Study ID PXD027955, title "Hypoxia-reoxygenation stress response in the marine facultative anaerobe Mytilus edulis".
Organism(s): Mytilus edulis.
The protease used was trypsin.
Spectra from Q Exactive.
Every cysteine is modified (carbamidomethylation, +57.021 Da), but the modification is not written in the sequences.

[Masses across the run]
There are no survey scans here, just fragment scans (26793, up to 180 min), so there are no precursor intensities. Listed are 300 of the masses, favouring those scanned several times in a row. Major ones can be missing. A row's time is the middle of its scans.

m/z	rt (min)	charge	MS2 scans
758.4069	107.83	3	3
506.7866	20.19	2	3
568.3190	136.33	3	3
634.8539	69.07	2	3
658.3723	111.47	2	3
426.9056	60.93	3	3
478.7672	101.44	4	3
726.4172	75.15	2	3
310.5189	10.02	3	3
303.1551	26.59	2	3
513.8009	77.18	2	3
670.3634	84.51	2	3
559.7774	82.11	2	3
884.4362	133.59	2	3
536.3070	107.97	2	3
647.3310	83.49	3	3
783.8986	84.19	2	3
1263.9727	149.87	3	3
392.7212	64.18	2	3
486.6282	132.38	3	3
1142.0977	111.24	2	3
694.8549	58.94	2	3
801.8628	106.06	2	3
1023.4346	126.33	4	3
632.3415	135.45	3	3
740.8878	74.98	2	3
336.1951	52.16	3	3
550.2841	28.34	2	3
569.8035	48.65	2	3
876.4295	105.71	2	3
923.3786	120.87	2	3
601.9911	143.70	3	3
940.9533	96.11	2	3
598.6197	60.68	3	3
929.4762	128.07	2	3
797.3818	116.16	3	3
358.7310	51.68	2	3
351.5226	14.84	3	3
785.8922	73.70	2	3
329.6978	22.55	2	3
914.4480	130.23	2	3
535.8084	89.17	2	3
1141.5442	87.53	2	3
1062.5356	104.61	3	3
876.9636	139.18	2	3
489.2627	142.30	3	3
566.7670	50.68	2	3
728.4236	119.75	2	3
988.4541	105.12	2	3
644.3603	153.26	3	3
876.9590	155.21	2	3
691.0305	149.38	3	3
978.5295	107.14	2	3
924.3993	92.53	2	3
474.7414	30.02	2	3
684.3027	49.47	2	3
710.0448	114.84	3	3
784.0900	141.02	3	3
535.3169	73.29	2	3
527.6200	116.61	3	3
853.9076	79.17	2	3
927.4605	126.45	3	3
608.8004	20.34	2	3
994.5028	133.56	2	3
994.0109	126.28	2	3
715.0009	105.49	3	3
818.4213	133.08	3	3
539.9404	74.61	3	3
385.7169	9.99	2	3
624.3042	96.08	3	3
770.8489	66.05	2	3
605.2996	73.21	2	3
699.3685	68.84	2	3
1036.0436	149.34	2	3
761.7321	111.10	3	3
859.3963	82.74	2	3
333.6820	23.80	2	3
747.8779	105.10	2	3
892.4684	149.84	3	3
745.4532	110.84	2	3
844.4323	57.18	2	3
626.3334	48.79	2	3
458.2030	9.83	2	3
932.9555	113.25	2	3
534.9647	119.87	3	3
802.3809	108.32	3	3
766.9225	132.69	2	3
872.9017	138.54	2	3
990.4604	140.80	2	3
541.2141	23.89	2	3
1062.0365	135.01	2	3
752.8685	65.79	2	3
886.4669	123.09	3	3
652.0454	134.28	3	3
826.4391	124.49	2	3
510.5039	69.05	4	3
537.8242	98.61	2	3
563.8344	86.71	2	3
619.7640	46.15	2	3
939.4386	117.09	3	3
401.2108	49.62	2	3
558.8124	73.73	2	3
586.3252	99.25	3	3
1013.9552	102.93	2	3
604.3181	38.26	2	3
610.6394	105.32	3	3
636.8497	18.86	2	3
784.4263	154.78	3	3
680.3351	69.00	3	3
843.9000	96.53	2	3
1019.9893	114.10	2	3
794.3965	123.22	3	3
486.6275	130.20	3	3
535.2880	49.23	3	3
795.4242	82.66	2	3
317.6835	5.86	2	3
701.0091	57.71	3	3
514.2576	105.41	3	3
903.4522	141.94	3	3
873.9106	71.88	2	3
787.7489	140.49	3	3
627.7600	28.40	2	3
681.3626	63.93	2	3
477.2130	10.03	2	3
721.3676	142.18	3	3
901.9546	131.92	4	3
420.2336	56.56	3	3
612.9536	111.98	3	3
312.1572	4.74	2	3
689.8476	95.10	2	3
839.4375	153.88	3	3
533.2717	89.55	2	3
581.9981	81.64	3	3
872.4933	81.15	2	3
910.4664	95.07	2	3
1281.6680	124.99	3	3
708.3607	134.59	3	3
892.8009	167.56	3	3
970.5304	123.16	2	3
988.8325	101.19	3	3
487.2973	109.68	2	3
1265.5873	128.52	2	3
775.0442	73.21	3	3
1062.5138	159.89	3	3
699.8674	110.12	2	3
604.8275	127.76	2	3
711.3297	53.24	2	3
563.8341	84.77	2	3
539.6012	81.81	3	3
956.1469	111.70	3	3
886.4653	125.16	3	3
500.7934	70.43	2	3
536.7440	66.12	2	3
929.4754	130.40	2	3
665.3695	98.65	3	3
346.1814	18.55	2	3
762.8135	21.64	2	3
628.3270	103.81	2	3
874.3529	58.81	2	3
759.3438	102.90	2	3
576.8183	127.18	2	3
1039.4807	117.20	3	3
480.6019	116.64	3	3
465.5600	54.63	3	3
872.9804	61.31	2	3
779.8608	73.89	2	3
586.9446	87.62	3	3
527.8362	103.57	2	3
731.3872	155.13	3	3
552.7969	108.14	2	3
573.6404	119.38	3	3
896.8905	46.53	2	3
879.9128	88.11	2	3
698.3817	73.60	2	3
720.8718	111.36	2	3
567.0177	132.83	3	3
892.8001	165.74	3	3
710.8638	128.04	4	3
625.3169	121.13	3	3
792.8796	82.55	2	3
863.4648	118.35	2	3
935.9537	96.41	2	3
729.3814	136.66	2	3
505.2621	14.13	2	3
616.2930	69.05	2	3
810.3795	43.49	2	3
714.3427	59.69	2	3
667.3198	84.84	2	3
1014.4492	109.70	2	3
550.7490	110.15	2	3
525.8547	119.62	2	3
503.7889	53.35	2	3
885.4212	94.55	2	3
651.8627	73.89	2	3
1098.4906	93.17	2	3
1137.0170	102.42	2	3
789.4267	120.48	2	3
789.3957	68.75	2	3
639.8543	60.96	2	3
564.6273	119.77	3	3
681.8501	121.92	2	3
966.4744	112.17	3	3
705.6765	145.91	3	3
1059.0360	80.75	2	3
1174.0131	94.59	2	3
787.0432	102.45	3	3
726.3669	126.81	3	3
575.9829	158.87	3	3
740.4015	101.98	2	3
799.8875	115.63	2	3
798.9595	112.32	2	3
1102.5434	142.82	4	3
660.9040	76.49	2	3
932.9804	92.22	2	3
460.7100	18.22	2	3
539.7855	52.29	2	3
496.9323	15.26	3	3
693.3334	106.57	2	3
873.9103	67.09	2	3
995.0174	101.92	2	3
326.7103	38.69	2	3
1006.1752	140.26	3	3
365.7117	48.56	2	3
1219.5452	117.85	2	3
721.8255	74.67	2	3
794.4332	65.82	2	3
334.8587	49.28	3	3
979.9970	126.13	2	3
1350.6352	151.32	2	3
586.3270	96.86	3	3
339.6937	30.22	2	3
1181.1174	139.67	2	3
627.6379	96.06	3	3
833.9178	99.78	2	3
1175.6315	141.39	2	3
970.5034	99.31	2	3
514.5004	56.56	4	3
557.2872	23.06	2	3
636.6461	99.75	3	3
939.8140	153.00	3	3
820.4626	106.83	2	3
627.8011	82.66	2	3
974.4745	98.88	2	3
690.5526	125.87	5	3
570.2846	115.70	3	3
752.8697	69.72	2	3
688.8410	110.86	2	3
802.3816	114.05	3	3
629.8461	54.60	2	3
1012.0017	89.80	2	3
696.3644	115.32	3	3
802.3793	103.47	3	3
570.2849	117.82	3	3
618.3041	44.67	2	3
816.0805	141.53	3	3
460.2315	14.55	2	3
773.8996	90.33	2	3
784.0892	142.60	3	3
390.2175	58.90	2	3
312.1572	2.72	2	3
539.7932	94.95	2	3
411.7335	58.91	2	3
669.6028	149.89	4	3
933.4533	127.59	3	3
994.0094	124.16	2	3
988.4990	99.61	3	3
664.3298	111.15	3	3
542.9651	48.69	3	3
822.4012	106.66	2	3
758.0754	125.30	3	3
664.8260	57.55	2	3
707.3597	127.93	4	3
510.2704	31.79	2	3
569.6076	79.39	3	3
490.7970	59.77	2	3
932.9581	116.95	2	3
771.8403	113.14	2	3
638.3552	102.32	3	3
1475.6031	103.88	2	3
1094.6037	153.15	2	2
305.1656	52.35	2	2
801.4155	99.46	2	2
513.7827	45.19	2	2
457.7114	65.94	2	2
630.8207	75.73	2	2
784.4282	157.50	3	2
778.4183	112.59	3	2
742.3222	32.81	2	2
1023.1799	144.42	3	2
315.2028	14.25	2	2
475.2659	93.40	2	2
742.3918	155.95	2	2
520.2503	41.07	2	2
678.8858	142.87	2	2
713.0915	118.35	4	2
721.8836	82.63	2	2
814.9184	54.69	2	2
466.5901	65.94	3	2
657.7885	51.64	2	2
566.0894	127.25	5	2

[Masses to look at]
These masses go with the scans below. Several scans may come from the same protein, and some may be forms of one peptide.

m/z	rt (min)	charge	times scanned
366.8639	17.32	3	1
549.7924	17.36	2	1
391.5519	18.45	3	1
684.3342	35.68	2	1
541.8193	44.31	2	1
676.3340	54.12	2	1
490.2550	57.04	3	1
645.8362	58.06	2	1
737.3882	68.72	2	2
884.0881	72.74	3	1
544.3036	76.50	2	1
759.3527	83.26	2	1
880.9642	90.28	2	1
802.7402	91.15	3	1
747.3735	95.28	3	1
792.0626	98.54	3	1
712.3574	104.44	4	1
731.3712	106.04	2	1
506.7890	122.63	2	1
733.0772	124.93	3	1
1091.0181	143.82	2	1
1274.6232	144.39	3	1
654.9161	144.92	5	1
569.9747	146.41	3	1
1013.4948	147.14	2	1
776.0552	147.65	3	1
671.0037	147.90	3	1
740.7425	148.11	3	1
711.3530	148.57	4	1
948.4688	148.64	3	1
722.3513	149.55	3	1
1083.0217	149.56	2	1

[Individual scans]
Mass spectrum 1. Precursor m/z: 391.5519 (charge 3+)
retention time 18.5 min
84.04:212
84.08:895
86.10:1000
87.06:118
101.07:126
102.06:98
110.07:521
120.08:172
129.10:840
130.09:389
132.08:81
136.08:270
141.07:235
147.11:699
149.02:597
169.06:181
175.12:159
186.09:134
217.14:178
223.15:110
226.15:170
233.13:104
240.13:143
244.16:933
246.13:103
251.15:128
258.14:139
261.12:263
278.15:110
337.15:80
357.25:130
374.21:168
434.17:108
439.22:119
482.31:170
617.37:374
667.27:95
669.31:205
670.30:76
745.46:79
Annotation:
147.11 y1 +K
244.16 y2 +P
357.25 y3 +L
617.37 y5 +PY
745.46 y6 +K
186.09 b2 +AN
129.10 y1-H2O
130.09 y1-NH3
226.15 y2-H2O
169.06 b2-NH3
374.21 int(PYL)
84.04 imm. Q-NH3
84.08 imm. K-NH3
86.10 imm. L/I
87.06 imm. N
101.07 imm. Q
136.08 imm. Y
Best candidate: ANNQKPYLPK
Confidence in the match: very strong, 99%

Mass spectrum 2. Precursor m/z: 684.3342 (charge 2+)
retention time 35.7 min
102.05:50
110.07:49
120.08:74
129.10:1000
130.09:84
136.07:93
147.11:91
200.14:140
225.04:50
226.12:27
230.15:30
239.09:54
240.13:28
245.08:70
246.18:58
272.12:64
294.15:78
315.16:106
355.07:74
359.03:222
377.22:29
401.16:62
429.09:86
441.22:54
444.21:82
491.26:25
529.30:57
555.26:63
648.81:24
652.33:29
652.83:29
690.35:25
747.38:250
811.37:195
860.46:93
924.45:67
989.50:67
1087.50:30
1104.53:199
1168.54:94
Annotation:
147.11 y1 +K
294.15 y2 +M[Oxidation]
441.22 y3 +F
555.26 y4 +N
811.37 y7 +GAQ
648.81 y11++
200.14 b2 +AK
315.16 b3 +D
444.21 b4 +E
129.10 y1-H2O
130.09 y1-NH3
230.15 y2-CH4SO
377.22 y3-CH4SO
491.26 y4-CH4SO
690.35 y6-CH4SO
747.38 y7-CH4SO
860.46 y8-CH4SO
989.50 y9-CH4SO
1104.53 y10-CH4SO
652.33 parent-CH4SO++
102.05 imm. E
120.08 imm. F
652.83 parent-CH4SO++ isotope
Best candidate: AKDEIGAQNFM[Oxidation]K
Confidence in the match: very strong, 99%

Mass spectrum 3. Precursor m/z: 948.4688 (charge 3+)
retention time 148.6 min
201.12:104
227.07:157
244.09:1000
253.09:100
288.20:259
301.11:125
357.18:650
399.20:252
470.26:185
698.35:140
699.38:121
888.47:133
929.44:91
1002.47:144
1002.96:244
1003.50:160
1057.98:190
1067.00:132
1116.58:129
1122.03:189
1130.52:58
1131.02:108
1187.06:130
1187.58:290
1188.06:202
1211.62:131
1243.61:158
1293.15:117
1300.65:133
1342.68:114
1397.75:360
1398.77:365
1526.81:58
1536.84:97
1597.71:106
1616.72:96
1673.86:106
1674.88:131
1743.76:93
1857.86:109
Annotation:
399.20 y3 +HDK
698.35 y5 +WL
1211.62 y9
1743.76 y13
1002.47 y15++ +FL
1130.52 y17++ +QQ
1187.06 y18++ +L
1243.61 y19++ +L
244.09 b2 +DQ
357.18 b3 +L
470.26 b4 +L
1597.71 y12-H2O
1057.98 y16-NH3++
227.07 b2-NH3
253.09 int(HD)
1131.02 y17++ isotope
1187.58 y18++ isotope
Best candidate: DQLLLQQFLQECDELRDWLHDK selected as M+1
Confidence in the match: strong, 90%

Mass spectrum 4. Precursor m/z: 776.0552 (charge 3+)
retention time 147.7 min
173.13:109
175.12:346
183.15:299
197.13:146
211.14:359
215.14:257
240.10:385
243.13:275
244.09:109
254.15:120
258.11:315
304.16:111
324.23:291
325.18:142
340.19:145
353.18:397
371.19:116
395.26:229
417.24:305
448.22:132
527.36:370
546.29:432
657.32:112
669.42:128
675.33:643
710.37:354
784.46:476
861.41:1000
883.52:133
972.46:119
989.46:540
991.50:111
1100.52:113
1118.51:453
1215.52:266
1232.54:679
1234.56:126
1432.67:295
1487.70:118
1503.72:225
Annotation:
175.12 y1 +R
304.16 y2 +E
417.24 y3 +L
546.29 y4 +E
675.33 y5 +E
861.41 y6 +W
989.46 y7 +Q
1118.51 y8 +E
1232.54 y9 +N
1432.67 y11 +SL
1503.72 y12 +A
258.11 b2 +EQ
371.19 b3 +I
710.37 b6 +EPI
657.32 y5-H2O
1215.52 y9-NH3
240.10 b2-H2O
353.18 b3-H2O
183.15 int(PI-CO)
211.14 int(PI)
215.14 int(IE-CO)
243.13 int(IE)
244.09 int(NE)
324.23 int(PIL)
340.19 int(IEP)
395.26 int(PILA)
Best candidate: EQIEPILASLNEQWEELER
Confidence in the match: very strong, 99%

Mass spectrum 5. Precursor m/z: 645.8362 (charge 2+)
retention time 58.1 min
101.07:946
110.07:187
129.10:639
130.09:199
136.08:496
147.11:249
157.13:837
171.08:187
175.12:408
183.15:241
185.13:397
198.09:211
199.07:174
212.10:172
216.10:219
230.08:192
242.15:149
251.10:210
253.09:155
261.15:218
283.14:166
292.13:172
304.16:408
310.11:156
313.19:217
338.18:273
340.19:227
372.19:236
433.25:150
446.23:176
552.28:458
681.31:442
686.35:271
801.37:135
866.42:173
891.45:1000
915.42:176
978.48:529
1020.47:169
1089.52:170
Annotation:
147.11 y1 +K
261.15 y2 +N
552.28 y4 +YQ
681.31 y5 +E
891.45 y7 +PI
446.23 y7++
978.48 y8 +S
185.13 b2 +AL
313.19 b3 +Q
129.10 y1-H2O
130.09 y1-NH3
372.19 y3-NH3
1089.52 y9-NH3
157.13 a2
198.09 int(QS-H2O)
216.10 int(QS)
242.15 int(LQ)
292.13 int(YQ)
340.19 int(PIE)
101.07 imm. Q
136.08 imm. Y
Best candidate: ALQSPIEYQNK
Confidence in the match: very strong, 99%

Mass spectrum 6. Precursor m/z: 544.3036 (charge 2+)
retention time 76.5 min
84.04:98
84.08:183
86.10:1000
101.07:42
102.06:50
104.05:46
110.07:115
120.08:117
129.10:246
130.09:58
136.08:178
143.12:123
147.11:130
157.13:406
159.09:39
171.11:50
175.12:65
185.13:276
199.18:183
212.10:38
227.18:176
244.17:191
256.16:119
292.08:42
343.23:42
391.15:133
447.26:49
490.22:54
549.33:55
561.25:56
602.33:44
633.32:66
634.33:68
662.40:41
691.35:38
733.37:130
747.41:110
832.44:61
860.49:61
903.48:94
Annotation:
147.11 y1 +K
244.17 y2 +P
343.23 y3 +V
602.33 y5 +CV
733.37 y6 +M
832.44 y7 +V
903.48 y8 +A
185.13 b2 +AL
256.16 b3 +A
129.10 y1-H2O
130.09 y1-NH3
157.13 a2
143.12 int(AV-CO)
171.11 int(AV)
292.08 int(MC)
391.15 int(VMC)
490.22 int(VMCV)
84.08 imm. K-NH3
86.10 imm. L/I
104.05 imm. M
Best candidate: ALAVMCVVPK
Confidence in the match: very strong, 99%

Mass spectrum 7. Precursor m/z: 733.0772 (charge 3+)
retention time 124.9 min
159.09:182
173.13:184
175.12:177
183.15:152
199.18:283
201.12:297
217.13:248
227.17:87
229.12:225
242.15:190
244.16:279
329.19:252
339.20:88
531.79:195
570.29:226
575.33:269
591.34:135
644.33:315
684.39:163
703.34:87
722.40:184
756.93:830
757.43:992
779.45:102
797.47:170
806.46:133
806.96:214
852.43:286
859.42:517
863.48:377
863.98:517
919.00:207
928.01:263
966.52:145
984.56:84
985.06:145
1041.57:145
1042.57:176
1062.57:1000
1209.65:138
Annotation:
244.16 y2 +PK
644.33 y6
859.42 y8 +SQ
1042.57 y19++
227.17 b2 +LL
684.39 b6
797.47 b7 +L
199.18 a2
Best candidate: LLLQDTLLVSEISQGQSQPK
Confidence in the match: strong, 90%

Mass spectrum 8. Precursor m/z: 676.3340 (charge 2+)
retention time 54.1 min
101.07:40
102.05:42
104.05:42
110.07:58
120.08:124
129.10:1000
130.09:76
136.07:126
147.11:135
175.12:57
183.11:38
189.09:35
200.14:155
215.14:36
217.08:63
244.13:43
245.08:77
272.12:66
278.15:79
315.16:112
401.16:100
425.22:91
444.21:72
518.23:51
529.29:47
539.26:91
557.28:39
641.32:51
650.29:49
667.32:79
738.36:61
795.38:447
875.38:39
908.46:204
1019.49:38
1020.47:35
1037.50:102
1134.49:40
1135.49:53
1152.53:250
Relative to scan 2, the neutral mass is about 16.00 Da lighter. The peaks in common include that scan's b2, b3, b4 and y1. Shifted by that mass: scan 2's y2 to 278.15, y3 to 425.22, y4 to 539.26, y7 to 795.38.
Annotation:
147.11 y1 +K
278.15 y2 +M
425.22 y3 +F
539.26 y4 +N
667.32 y5 +Q
738.36 y6 +A
795.38 y7 +G
908.46 y8 +I
1037.50 y9 +E
1152.53 y10 +D
200.14 b2 +AK
315.16 b3 +D
444.21 b4 +E
557.28 b5 +I
129.10 y1-H2O
130.09 y1-NH3
650.29 y5-NH3
1019.49 y9-H2O
1020.47 y9-NH3
1135.49 y10-NH3
183.11 b2-NH3
529.29 a5
217.08 int(DE-CO)
244.13 int(KD)
245.08 int(DE)
101.07 imm. Q
102.05 imm. E
104.05 imm. M
120.08 imm. F
Best candidate: AKDEIGAQNFMK
Confidence in the match: very strong, 99%

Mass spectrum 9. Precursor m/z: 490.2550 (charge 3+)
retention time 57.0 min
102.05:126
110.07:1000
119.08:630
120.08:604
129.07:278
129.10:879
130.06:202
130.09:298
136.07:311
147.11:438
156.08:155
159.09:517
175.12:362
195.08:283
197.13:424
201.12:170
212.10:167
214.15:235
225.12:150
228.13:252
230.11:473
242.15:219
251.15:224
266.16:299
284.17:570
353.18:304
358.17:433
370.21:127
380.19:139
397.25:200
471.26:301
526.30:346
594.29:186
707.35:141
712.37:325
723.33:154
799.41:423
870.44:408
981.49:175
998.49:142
Annotation:
147.11 y1 +K
284.17 y2 +H
397.25 y3 +L
526.30 y4 +E
712.37 y5 +W
799.41 y6 +S
870.44 y7 +A
998.49 y8 +Q
230.11 b2 +TQ
358.17 b3 +Q
471.26 b4 +L
129.10 y1-H2O
130.09 y1-NH3
266.16 y2-H2O
212.10 b2-H2O
214.15 int(QL-CO)
242.15 int(QL)
251.15 int(LH)
370.21 int(QQL)
380.19 int(ELH)
102.05 imm. E
110.07 imm. H
159.09 imm. W
Best candidate: TQQLQASWELHK
Confidence in the match: very strong, 99%

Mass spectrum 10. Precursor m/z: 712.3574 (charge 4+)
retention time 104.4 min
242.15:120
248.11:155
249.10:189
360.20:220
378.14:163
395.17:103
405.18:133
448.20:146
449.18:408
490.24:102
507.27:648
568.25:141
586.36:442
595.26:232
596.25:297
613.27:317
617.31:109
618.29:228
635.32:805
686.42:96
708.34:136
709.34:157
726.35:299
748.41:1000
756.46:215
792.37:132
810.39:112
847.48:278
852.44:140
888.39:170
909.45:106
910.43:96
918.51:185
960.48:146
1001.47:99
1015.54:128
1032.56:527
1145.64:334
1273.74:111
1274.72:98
Annotation:
360.20 y3 +ANR
507.27 y4 +F
635.32 y5 +Q
748.41 y6 +L
847.48 y7 +V
918.51 y8 +A
1032.56 y9 +N
1145.64 y10 +I
1273.74 y11 +K
909.45 y16++
395.17 b3 +QHE
613.27 b5 +AF
726.35 b6 +I
490.24 y4-NH3
618.29 y5-NH3
248.11 b2-H2O
249.10 b2-NH3
378.14 b3-NH3
448.20 b4-H2O
449.18 b4-NH3
595.26 b5-H2O
596.25 b5-NH3
708.34 b6-H2O
910.43 b8-H2O
242.15 int(LQ)
Best candidate: QHEAFITTTDANDEKINAVLQFANR
Confidence in the match: very strong, 99%

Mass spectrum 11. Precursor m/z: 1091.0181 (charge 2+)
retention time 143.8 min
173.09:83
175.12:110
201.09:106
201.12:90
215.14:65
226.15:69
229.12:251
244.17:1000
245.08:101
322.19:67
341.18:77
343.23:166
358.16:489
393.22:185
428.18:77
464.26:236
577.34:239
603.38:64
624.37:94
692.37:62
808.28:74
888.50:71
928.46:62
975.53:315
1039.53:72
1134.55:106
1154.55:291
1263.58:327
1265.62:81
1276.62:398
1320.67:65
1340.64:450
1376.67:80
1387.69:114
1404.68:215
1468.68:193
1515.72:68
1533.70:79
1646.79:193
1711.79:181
Annotation:
175.12 y1 +R
322.19 y2 +F
393.22 y3 +A
464.26 y4 +A
577.34 y5 +L
692.37 y6 +D
1039.53 y9 +SLM[Oxidation]
1154.55 y10 +D
1340.64 y11 +W
1468.68 y12 +Q
229.12 b2 +ID
358.16 b3 +E
888.50 y8-CH4SO
1276.62 y11-CH4SO
1404.68 y12-CH4SO
1646.79 y14-CH4SO
201.12 a2
Best candidate: IDEINQQWDSLM[Oxidation]DLAAFR
Confidence in the match: very strong, 99%

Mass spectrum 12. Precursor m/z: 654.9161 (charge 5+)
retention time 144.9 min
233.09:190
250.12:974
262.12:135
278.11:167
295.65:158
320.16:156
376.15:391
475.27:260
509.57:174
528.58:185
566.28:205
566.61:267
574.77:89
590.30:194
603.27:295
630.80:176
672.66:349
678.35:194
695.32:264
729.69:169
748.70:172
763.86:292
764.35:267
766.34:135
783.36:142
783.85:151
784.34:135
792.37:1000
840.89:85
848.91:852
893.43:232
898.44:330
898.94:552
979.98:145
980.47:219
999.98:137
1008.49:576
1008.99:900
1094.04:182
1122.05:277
Annotation:
475.27 y4
590.30 y5 +D
295.65 y5++
630.80 y11++
695.32 y12++ +E
763.86 y13++ +H
509.57 y13+++
792.37 y14++ +G
528.58 y14+++
848.91 y15++ +I
566.28 y15+++
898.44 y16++ +V
979.98 y17++ +Y
1008.49 y18++ +G
672.66 y18+++
1122.05 y21++ +GGI
278.11 b2 +NY
766.34 b6
783.36 y14-H2O++
783.85 y14-NH3++
999.98 y18-NH3++
250.12 a2
262.12 int(NF)
320.16 int(GYV)
376.15 int(YPD)
603.27 int(PDYLN)
566.61 y15+++ isotope
898.94 y16++ isotope
980.47 y17++ isotope
1008.99 y18++ isotope
Best candidate: NYPDYLNFGGIGYVIGHEITHGFDDSGRR selected as M+1
Confidence in the match: strong, 85%

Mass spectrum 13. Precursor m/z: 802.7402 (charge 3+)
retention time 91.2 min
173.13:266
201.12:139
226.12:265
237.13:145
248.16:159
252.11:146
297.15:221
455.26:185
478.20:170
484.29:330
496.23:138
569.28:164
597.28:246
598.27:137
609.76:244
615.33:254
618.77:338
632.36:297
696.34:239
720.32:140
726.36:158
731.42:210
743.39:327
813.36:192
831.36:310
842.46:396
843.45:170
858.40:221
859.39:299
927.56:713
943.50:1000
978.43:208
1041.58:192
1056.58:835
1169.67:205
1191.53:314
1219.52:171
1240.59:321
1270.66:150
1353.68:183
Annotation:
248.16 y2 +TK
484.29 y4 +HV
615.33 y5 +M
743.39 y6 +Q
842.46 y7 +V
943.50 y8 +T
1056.58 y9 +L
1169.67 y10 +L
831.36 b8
978.43 b9 +F
726.36 y6-NH3
598.27 b6-H2O
813.36 b8-H2O
173.13 int(SL-CO)
201.12 int(SL)
226.12 int(PQ)
237.13 int(HV)
297.15 int(PQA)
496.23 int(VQMH)
Best candidate: MPQATSSQFGNSLLTVQMHVTK selected as M+1
Confidence in the match: strong, 90%

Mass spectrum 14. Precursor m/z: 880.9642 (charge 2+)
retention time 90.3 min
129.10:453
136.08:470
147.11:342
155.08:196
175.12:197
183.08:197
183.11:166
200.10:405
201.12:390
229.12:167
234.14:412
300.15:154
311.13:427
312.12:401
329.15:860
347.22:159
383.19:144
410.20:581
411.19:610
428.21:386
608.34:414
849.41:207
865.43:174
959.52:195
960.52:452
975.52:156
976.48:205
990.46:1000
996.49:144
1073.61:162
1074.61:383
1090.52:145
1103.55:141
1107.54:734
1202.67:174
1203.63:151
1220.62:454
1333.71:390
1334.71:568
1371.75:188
Annotation:
147.11 y1 +K
234.14 y2 +S
347.22 y3 +L
608.34 y5 +NF
865.43 y7 +QE
1107.54 y9 +NQ
1220.62 y10 +L
1333.71 y11 +L
200.10 b2 +QA
329.15 b3 +E
428.21 b4 +V
129.10 y1-H2O
183.08 b2-NH3
311.13 b3-H2O
312.12 b3-NH3
410.20 b4-H2O
411.19 b4-NH3
183.11 int(LS-H2O)
201.12 int(LS)
229.12 int(EV)
1334.71 y11 isotope
Best candidate: QAEVLLNQQENFLSK
Confidence in the match: very strong, 99%

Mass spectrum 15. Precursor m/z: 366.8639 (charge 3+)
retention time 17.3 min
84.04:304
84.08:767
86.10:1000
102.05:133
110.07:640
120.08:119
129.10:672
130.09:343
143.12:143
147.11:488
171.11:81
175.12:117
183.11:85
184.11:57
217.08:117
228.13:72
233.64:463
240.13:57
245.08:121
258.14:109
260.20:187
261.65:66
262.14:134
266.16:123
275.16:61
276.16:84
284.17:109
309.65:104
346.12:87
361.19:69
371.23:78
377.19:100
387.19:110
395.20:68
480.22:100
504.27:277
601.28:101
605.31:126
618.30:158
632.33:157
Annotation:
147.11 y1 +K
260.20 y2 +L
504.27 y4 +DE
605.31 y5 +T
266.16 b2 +HK
395.20 b3 +E
129.10 y1-H2O
130.09 y1-NH3
371.23 y3-H2O
377.19 b3-H2O
361.19 parent-NH3+++
217.08 int(TD)
240.13 int(KE-H2O)
245.08 int(DE)
258.14 int(KE)
346.12 int(TDE)
84.04 imm. E-H2O
84.08 imm. K-NH3
86.10 imm. L/I
102.05 imm. E
110.07 imm. H
Best candidate: HKEVTDELK
Confidence in the match: very strong, 99%

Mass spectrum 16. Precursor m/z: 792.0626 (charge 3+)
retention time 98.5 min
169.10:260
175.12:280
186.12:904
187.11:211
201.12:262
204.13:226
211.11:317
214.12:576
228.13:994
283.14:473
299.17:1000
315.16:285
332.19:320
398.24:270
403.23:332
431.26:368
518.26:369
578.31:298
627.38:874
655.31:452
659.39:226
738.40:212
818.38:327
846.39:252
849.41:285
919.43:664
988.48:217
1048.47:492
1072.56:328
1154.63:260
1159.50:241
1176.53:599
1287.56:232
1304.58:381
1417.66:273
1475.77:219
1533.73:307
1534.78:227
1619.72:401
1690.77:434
Annotation:
175.12 y1 +R
403.23 y3 +ID
518.26 y4 +D
655.31 y5 +H
818.38 y6 +Y
919.43 y7 +T
1048.47 y8 +E
1176.53 y9 +Q
1304.58 y10 +Q
1417.66 y11 +L
1619.72 y13 +SD
1690.77 y14 +A
988.48 y17++ +VSV
228.13 b2 +VQ
299.17 b3 +A
398.24 b4 +V
1159.50 y9-NH3
1287.56 y10-NH3
211.11 b2-NH3
169.10 int(VS-H2O)
187.11 int(VS)
Best candidate: VQAVVSVASDLQQETYHDIDR selected as M+1
Confidence in the match: very strong, 99%

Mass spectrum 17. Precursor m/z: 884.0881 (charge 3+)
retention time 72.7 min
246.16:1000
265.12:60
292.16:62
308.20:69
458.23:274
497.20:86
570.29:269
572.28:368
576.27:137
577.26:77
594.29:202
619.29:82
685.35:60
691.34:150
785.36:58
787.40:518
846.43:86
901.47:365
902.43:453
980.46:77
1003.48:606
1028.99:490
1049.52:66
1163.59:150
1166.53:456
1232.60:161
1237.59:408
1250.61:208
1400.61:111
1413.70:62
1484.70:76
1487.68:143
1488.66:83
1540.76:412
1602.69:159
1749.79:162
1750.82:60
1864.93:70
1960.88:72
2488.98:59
Annotation:
246.16 y2 +AR
458.23 y4 +PD
572.28 y5 +N
787.40 y7 +SK
902.43 y8 +D
1003.48 y9 +T
1166.53 y10 +Y
1237.59 y11 +A
619.29 y11++
1487.68 y13 +SY
1602.69 y14 +D
1749.79 y15 +F
980.46 y17++ +PI
1028.99 y18++ +P
292.16 b2 +KY
594.29 b5 +TNS
691.34 b6 +P
901.47 b8 +PI
1163.59 b10 +FD
1250.61 b11 +S
1484.70 b13 +YA
576.27 b5-H2O
577.26 b5-NH3
1232.60 b11-H2O
265.12 int(YT)
308.20 int(PPI)
570.29 int(PPIFD)
Best candidate: KYTNSPPIFDSYAYTDSKNPDAR
Confidence in the match: very strong, 99%

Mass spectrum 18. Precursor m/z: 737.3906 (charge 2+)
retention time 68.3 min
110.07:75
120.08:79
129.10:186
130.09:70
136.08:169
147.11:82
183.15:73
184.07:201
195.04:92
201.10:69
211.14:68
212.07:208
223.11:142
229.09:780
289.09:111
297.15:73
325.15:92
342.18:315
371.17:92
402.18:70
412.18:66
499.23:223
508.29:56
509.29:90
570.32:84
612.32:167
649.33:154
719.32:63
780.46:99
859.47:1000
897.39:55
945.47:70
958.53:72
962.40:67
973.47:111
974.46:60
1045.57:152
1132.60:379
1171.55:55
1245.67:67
Annotation: -
Best candidate: no reliable match

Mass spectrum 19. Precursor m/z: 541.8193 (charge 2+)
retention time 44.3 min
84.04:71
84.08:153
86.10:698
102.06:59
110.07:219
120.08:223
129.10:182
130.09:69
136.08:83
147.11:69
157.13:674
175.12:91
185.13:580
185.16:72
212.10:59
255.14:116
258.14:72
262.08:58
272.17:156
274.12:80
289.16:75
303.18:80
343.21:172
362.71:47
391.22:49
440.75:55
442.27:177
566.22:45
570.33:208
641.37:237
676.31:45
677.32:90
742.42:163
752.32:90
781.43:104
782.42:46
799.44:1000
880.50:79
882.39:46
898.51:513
Annotation:
175.12 y1 +R
272.17 y2 +P
343.21 y3 +A
442.27 y4 +V
570.33 y5 +Q
742.42 y7 +TA
799.44 y8 +G
898.51 y9 +V
185.13 b2 +AL
255.14 y2-NH3
362.71 y7-H2O++
781.43 y8-H2O
782.42 y8-NH3
391.22 y8-H2O++
880.50 y9-H2O
440.75 y9-H2O++
157.13 a2
258.14 int(VGT)
84.04 imm. Q-NH3
86.10 imm. L/I
Best candidate: ALVGTAQVAPR
Confidence in the match: very strong, 99%

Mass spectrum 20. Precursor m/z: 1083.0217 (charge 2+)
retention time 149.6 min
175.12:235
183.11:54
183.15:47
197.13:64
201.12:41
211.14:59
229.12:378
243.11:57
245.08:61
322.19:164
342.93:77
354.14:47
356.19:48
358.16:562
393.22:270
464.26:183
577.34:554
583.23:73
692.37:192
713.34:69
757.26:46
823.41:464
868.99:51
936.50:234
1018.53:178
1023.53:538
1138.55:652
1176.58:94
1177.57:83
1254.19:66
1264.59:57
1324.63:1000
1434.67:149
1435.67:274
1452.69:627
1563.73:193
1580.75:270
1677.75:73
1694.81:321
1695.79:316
Against scan 11, this peptide measures about 15.99 Da lighter. Shared peaks include that scan's b2, b3, y1, y2, y3, y4, y5 and y6. Moved by the same mass: scan 11's y9 to 1023.53, y10 to 1138.55, y11 to 1324.63, y12 to 1452.69.
Annotation:
175.12 y1 +R
322.19 y2 +F
393.22 y3 +A
464.26 y4 +A
577.34 y5 +L
692.37 y6 +D
823.41 y7 +M
936.50 y8 +L
1023.53 y9 +S
1138.55 y10 +D
1324.63 y11 +W
1452.69 y12 +Q
1580.75 y13 +Q
229.12 b2 +ID
358.16 b3 +E
713.34 b6 +INQ
1434.67 y12-H2O
1435.67 y12-NH3
1563.73 y13-NH3
1677.75 y14-NH3
201.12 a2
243.11 int(NQ)
245.08 int(DE)
Best candidate: IDEINQQWDSLMDLAAFR
Confidence in the match: very strong, 99%

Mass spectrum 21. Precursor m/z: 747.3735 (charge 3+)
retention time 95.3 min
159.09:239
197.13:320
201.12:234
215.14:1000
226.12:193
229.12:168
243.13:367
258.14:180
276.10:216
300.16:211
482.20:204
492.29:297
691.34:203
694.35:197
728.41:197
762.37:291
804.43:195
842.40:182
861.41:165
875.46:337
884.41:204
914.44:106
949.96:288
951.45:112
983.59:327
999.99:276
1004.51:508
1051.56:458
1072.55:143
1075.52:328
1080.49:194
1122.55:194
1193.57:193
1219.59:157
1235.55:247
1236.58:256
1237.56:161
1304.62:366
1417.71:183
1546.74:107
Annotation:
492.29 y4
728.41 y6 +HV
1004.51 y8 +FE
1304.62 y11 +GQD
1417.71 y12 +L
1546.74 y13 +E
842.40 y14++ +H
914.44 y16++ +GS
949.96 y17++ +A
243.13 b2 +EI
694.35 b7
1236.58 b12
215.14 a2
300.16 int(ELG)
Best candidate: EIVAGSHELGQDFEHVTMLK
Confidence in the match: very strong, 99%

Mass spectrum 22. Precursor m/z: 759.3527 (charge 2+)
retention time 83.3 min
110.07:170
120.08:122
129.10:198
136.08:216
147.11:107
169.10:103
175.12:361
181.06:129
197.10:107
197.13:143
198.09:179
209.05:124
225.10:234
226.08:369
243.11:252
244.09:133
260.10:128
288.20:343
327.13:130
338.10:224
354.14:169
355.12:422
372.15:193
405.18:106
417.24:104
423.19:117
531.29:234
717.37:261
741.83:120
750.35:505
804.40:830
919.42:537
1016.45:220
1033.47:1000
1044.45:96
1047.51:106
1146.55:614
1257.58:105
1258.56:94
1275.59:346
Annotation:
175.12 y1 +R
288.20 y2 +L
417.24 y3 +E
531.29 y4 +N
717.37 y5 +W
804.40 y6 +S
919.42 y7 +D
1033.47 y8 +N
1146.55 y9 +L
1275.59 y10 +E
243.11 b2 +QN
372.15 b3 +E
1016.45 y8-NH3
1257.58 y10-H2O
1258.56 y10-NH3
225.10 b2-H2O
226.08 b2-NH3
354.14 b3-H2O
355.12 b3-NH3
750.35 parent-H2O++
244.09 int(NE)
Best candidate: QNELNDSWNELR
Confidence in the match: very strong, 99%

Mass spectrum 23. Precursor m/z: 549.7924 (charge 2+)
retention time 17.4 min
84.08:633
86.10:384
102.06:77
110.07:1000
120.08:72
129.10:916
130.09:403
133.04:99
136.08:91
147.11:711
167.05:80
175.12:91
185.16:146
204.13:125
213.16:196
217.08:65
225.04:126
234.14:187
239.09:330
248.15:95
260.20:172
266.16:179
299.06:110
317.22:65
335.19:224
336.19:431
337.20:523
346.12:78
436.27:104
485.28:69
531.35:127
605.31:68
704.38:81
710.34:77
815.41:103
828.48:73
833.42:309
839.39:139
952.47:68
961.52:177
The same neutral mass as scan 15, in a different charge state and at about the same time. The peaks in common include scan 15's b2, y1, y2 and y5.
Annotation:
147.11 y1 +K
260.20 y2 +L
605.31 y5 +TDE
704.38 y6 +V
833.42 y7 +E
961.52 y8 +K
266.16 b2 +HK
710.34 b6
839.39 b7 +E
952.47 b8 +L
129.10 y1-H2O
130.09 y1-NH3
815.41 y7-H2O
248.15 b2-H2O
217.08 int(TD)
346.12 int(TDE)
84.08 imm. K-NH3
86.10 imm. L/I
102.06 imm. E
110.07 imm. H
Best candidate: HKEVTDELK
Confidence in the match: very strong, 99%

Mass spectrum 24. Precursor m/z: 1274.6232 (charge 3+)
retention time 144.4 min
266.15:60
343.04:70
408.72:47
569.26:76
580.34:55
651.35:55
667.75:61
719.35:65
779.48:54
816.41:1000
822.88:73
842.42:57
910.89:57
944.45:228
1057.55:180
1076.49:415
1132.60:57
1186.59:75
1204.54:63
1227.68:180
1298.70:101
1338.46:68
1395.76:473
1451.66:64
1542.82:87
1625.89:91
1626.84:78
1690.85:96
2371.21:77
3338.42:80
Annotation:
719.35 y5
816.41 y6 +P
408.72 y6++
1057.55 y8 +LQ
1227.68 y10 +GI
1298.70 y11 +A
1395.76 y12 +P
1542.82 y13 +F
2371.21 y20
569.26 b5
266.15 int(PPA)
Best candidate: WSTPPATVNAFYDPQTNQIM[Oxidation]FPAGILQPPFYHR selected as M+1
Confidence in the match: very weak, 35%
Lower-ranked matches: WSTPPATVNAFYDPQTN[Deamidated]QIM[Oxidation]FPAGILQPPFYHR, very weak, 25%; WSTPPATVN[Deamidated]AFYDPQTNQIM[Oxidation]FPAGILQPPFYHR, very weak, 15%; WSTPPATVNAFYDPQTNQ[Deamidated]IM[Oxidation]FPAGILQPPFYHR, very weak, 5%

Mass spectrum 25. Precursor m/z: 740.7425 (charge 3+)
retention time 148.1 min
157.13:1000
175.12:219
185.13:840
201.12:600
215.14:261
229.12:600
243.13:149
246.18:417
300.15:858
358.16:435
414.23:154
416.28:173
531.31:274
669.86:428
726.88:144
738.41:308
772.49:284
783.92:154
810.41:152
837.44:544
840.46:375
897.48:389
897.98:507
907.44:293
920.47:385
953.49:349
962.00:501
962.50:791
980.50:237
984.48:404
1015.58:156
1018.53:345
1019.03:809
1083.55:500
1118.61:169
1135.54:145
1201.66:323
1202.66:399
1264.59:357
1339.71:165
Annotation:
246.18 y2 +VK
416.28 y4 +AV
531.31 y5 +D
772.49 y7 +LK
1015.58 y9 +QD
1201.66 y10 +W
669.86 y11++ +H
726.88 y12++ +N
897.48 y15++ +DLL
962.00 y16++ +E
1018.53 y17++ +I
185.13 b2 +AL
953.49 y16-NH3++
157.13 a2
358.16 int(IED)
414.23 int(KDAV)
897.98 y15++ isotope
962.50 y16++ isotope
1019.03 y17++ isotope
1202.66 y10 isotope
Best candidate: ALIEDLLNHWQDLKDAVVK
Confidence in the match: very strong, 99%

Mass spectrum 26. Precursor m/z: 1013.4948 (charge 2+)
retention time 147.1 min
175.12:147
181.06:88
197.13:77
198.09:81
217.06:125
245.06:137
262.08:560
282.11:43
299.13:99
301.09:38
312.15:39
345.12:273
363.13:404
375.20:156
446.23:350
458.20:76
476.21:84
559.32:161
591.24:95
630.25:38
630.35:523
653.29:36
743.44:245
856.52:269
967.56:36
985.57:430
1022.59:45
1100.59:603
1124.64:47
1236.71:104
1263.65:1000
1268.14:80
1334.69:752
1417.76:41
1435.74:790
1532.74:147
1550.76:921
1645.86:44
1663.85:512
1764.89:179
Annotation:
175.12 y1 +R
375.20 y3 +AE
446.23 y4 +A
559.32 y5 +L
630.35 y6 +A
743.44 y7 +I
856.52 y8 +L
985.57 y9 +E
1100.59 y10 +D
1263.65 y11 +Y
1334.69 y12 +A
1435.74 y13 +T
1550.76 y14 +D
1663.85 y15 +L
1764.89 y16 +T
262.08 b2 +M[Oxidation]N
363.13 b3 +T
476.21 b4 +L
591.24 b5 +D
967.56 y9-H2O
1532.74 y14-H2O
198.09 b2-CH4SO
245.06 b2-NH3
299.13 b3-CH4SO
345.12 b3-H2O
458.20 b4-H2O
Best candidate: M[Oxidation]NTLDTAYDELIALAAER
Confidence in the match: very strong, 99%

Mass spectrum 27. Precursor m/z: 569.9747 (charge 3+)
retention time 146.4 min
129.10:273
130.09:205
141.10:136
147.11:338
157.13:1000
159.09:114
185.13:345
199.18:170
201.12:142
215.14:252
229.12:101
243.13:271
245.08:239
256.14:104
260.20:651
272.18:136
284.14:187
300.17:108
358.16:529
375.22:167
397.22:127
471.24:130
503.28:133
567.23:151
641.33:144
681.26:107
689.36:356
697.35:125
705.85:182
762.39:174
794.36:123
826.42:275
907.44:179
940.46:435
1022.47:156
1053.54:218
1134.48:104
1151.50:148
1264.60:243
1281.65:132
Compared with scan 25, this peptide measures about 512.30 Da lighter. The peaks in common include scan 25's b2. Shifted by that mass, divided by the ion's charge: scan 25's y9 to 503.28 (y4 here), y10 to 689.36 (y5 here), y15++ to 641.33 (y10++ here), y16++ to 705.85 (y11++ here), y17++ to 762.39 (y12++ here).
Annotation:
147.11 y1 +K
260.20 y2 +L
375.22 y3 +D
503.28 y4 +Q
689.36 y5 +W
826.42 y6 +H
940.46 y7 +N
1053.54 y8 +L
1281.65 y10 +DL
641.33 y10++
705.85 y11++ +E
762.39 y12++ +I
185.13 b2 +AL
129.10 y1-H2O
130.09 y1-NH3
157.13 a2
201.12 int(DL-CO)
215.14 int(IE-CO)
229.12 int(DL)
243.13 int(IE)
245.08 int(ED)
358.16 int(IED)
567.23 int(HWQD)
159.09 imm. W
Best candidate: ALIEDLLNHWQDLK
Confidence in the match: very strong, 99%

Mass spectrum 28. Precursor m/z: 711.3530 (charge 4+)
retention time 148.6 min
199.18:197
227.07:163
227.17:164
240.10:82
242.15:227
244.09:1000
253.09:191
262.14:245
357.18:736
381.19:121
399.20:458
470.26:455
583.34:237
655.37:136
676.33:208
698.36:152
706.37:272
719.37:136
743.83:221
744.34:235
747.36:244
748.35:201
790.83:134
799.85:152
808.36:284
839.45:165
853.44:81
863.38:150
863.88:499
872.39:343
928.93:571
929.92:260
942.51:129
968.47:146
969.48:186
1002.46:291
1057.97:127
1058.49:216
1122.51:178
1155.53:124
Annotation:
262.14 y2 +DK
399.20 y3 +H
698.36 y5 +WL
969.48 y7 +RD
743.83 y11++
808.36 y12++ +E
872.39 y13++ +Q
928.93 y14++ +L
1002.46 y15++ +F
244.09 b2 +DQ
357.18 b3 +L
470.26 b4 +L
583.34 b5 +L
839.45 b7 +QQ
381.19 y3-H2O
799.85 y12-NH3++
863.38 y13-H2O++
863.88 y13-NH3++
1057.97 y16-NH3++
227.07 b2-NH3
199.18 int(LL-CO)
227.17 int(LL)
242.15 int(QL)
253.09 int(HD)
744.34 y11++ isotope
Best candidate: DQLLLQQFLQECDELRDWLHDK
Confidence in the match: very strong, 99%

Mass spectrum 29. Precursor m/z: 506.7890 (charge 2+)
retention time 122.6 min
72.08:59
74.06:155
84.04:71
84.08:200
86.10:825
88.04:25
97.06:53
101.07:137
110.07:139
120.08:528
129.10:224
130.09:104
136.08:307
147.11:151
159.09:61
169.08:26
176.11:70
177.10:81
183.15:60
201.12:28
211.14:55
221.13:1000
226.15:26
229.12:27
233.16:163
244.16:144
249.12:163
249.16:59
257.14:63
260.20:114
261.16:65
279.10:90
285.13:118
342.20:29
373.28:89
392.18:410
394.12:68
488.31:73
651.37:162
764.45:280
Annotation:
147.11 y1 +K
260.20 y2 +L
373.28 y3 +L
488.31 y4 +D
651.37 y5 +Y
764.45 y6 +L
249.12 b2 +TF
129.10 y1-H2O
130.09 y1-NH3
74.06 a1
221.13 a2
201.12 int(DL-CO)
229.12 int(DL)
233.16 int(FL-CO)
261.16 int(FL)
279.10 int(YD)
342.20 int(DLL)
392.18 int(LYD)
84.08 imm. K-NH3
86.10 imm. L/I
88.04 imm. D
120.08 imm. F
136.08 imm. Y
Best candidate: TFLYDLLK
Confidence in the match: very strong, 99%

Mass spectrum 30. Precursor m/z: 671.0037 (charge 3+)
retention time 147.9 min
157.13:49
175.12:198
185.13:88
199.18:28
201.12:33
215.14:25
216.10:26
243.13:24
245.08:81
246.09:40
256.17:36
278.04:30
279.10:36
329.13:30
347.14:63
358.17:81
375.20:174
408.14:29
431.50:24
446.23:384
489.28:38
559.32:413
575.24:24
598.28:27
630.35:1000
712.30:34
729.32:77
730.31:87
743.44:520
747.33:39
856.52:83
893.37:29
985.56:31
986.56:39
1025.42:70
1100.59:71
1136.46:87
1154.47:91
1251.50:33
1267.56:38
Annotation:
175.12 y1 +R
375.20 y3 +AE
446.23 y4 +A
559.32 y5 +L
630.35 y6 +A
743.44 y7 +I
856.52 y8 +L
985.56 y9 +E
1100.59 y10 +D
246.09 b2 +MN
347.14 b3 +T
575.24 b5 +LD
747.33 b7 +TA
1025.42 b9 +YD
1154.47 b10 +E
1267.56 b11 +L
358.17 y3-NH3
329.13 b3-H2O
729.32 b7-H2O
730.31 b7-NH3
893.37 b8-NH3
1136.46 b10-H2O
157.13 int(IA-CO)
185.13 int(IA)
215.14 int(TL)
216.10 int(NT)
243.13 int(EL)
245.08 int(DE)
256.17 int(ALA)
279.10 int(YD)
408.14 int(YDE)
986.56 y9 isotope
Best candidate: MNTLDTAYDELIALAAER selected as M+1
Confidence in the match: very strong, 99%

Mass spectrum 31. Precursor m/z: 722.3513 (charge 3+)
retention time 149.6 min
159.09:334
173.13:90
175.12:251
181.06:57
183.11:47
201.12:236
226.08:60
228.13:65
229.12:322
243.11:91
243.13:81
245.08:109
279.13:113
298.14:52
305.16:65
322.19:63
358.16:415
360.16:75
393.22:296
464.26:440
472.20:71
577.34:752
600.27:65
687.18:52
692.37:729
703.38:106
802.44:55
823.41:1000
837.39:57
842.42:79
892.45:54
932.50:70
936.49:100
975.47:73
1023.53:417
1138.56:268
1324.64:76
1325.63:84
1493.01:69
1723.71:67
Same neutral mass as scan 20, at another charge and at about the same time. Recurring here: scan 20's y4, y5, y6, y7, y8, y9, y10 and y11.
Annotation:
175.12 y1 +R
322.19 y2 +F
393.22 y3 +A
464.26 y4 +A
577.34 y5 +L
692.37 y6 +D
823.41 y7 +M
936.49 y8 +L
1023.53 y9 +S
1138.56 y10 +D
1324.64 y11 +W
229.12 b2 +ID
358.16 b3 +E
305.16 y2-NH3
201.12 a2
228.13 int(IN)
243.11 int(NQ)
243.13 int(EI)
245.08 int(DE)
360.16 int(LMD)
472.20 int(DEIN)
159.09 imm. W
Best candidate: IDEINQQWDSLMDLAAFR
Confidence in the match: very strong, 99%

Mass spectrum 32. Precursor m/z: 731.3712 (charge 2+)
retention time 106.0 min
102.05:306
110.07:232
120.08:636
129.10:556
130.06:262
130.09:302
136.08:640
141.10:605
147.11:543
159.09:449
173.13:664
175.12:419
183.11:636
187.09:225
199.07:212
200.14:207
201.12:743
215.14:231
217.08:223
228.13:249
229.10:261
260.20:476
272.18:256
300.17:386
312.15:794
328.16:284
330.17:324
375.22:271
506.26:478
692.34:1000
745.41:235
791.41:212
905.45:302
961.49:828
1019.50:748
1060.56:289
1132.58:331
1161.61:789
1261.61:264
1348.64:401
Annotation:
147.11 y1 +K
260.20 y2 +L
375.22 y3 +D
506.26 y4 +M
692.34 y5 +W
791.41 y6 +V
905.45 y7 +N
1019.50 y8 +N
1132.58 y9 +I
1348.64 y11 +SE
201.12 b2 +IS
330.17 b3 +E
129.10 y1-H2O
130.09 y1-NH3
183.11 b2-H2O
312.15 b3-H2O
173.13 a2
199.07 int(SE-H2O)
200.14 int(IN-CO)
217.08 int(SE)
228.13 int(IN)
328.16 int(NNV)
102.05 imm. E
159.09 imm. W
Best candidate: ISEINNVWMDLK
Confidence in the match: very strong, 99%

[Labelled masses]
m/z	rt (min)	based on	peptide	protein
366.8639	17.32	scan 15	HKEVTDELK	Spectrin beta chain (A0A8S3SLQ4)
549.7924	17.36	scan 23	HKEVTDELK	Spectrin beta chain (A0A8S3SLQ4)
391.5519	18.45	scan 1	ANNQKPYLPK	Spectrin beta chain (A0A8S3SLQ4)
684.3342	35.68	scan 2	AKDEIGAQNFM[Oxidation]K	Spectrin beta chain (A0A8S3SLQ4)
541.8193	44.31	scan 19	ALVGTAQVAPR	MMEL1 (A0A8S3R7I6)
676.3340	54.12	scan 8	AKDEIGAQNFMK	Spectrin beta chain (A0A8S3SLQ4)
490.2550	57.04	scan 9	TQQLQASWELHK	Spectrin beta chain (A0A8S3SLQ4)
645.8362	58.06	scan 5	ALQSPIEYQNK	TRIO (A0A8S3QWA5)
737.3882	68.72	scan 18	not assigned	-
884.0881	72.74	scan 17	KYTNSPPIFDSYAYTDSKNPDAR	MMEL1 (A0A8S3R7I6)
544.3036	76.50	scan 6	ALAVMCVVPK	TRIO (A0A8S3QWA5)
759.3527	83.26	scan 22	QNELNDSWNELR	Spectrin beta chain (A0A8S3SLQ4)
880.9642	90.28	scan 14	QAEVLLNQQENFLSK	Spectrin beta chain (A0A8S3SLQ4)
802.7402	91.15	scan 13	MPQATSSQFGNSLLTVQMHVTK selected as M+1	Spectrin beta chain (A0A8S3SLQ4)
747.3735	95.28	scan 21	EIVAGSHELGQDFEHVTMLK	Spectrin beta chain (A0A8S3SLQ4)
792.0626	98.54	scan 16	VQAVVSVASDLQQETYHDIDR selected as M+1	Spectrin beta chain (A0A8S3SLQ4)
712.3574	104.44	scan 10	QHEAFITTTDANDEKINAVLQFANR	Spectrin beta chain (A0A8S3SLQ4)
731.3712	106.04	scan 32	ISEINNVWMDLK	Spectrin beta chain (A0A8S3SLQ4)
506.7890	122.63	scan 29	TFLYDLLK	Calretinin,Secretagogin,Calbindin,Calbindin-32 (A0A8S3QH27)
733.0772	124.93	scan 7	LLLQDTLLVSEISQGQSQPK	TRIO (A0A8S3QWA5)
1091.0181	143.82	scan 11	IDEINQQWDSLM[Oxidation]DLAAFR	Spectrin beta chain (A0A8S3SLQ4)
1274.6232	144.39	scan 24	WSTPPATVNAFYDPQTNQIM[Oxidation]FPAGILQPPFYHR selected as M+1 (only a guess)	MMEL1 (A0A8S3R7I6), if the peptide is right
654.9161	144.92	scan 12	NYPDYLNFGGIGYVIGHEITHGFDDSGRR selected as M+1	MMEL1 (A0A8S3R7I6)
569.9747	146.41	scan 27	ALIEDLLNHWQDLK	Spectrin beta chain (A0A8S3SLQ4)
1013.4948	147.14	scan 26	M[Oxidation]NTLDTAYDELIALAAER	Spectrin beta chain (A0A8S3SLQ4)
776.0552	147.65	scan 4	EQIEPILASLNEQWEELER	Spectrin beta chain (A0A8S3SLQ4)
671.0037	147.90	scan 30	MNTLDTAYDELIALAAER selected as M+1	Spectrin beta chain (A0A8S3SLQ4)
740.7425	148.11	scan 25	ALIEDLLNHWQDLKDAVVK	Spectrin beta chain (A0A8S3SLQ4)
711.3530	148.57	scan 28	DQLLLQQFLQECDELRDWLHDK	Spectrin beta chain (A0A8S3SLQ4)
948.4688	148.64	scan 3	DQLLLQQFLQECDELRDWLHDK selected as M+1	Spectrin beta chain (A0A8S3SLQ4)
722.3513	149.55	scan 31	IDEINQQWDSLMDLAAFR	Spectrin beta chain (A0A8S3SLQ4)
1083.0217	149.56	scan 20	IDEINQQWDSLMDLAAFR	Spectrin beta chain (A0A8S3SLQ4)

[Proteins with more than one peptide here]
- Scans 1, 2, 3, 4, 8, 9, 10, 11, 13, 14, 15, 16, 20, 21, 22, 23, 25, 26, 27, 28, 30, 31 and 32: 17 peptides of Spectrin beta chain (MEDL_33066, A0A8S3SLQ4). These scans cover residues 323-332, 426-446, 565-582, 671-688, 738-746, 840-851, 947-958, 1090-1104, 1120-1144, 1183-1204, 1259-1277, 1416-1437, 1475-1493, 1531-1542, 1628-1647 and 1708-1719 of its 2323 residues.
- Scans 5, 6 and 7: 3 peptides of TRIO (MEDL_15684, A0A8S3QWA5). These scans cover residues 394-403, 427-446 and 544-554 of its 561 residues.
- Scans 12, 17 and 19: 3 peptides of MMEL1 (MEDL_17309, A0A8S3R7I6). These scans cover residues 228-250, 421-431 and 591-619 of its 776 residues. Scan 24 may belong here too.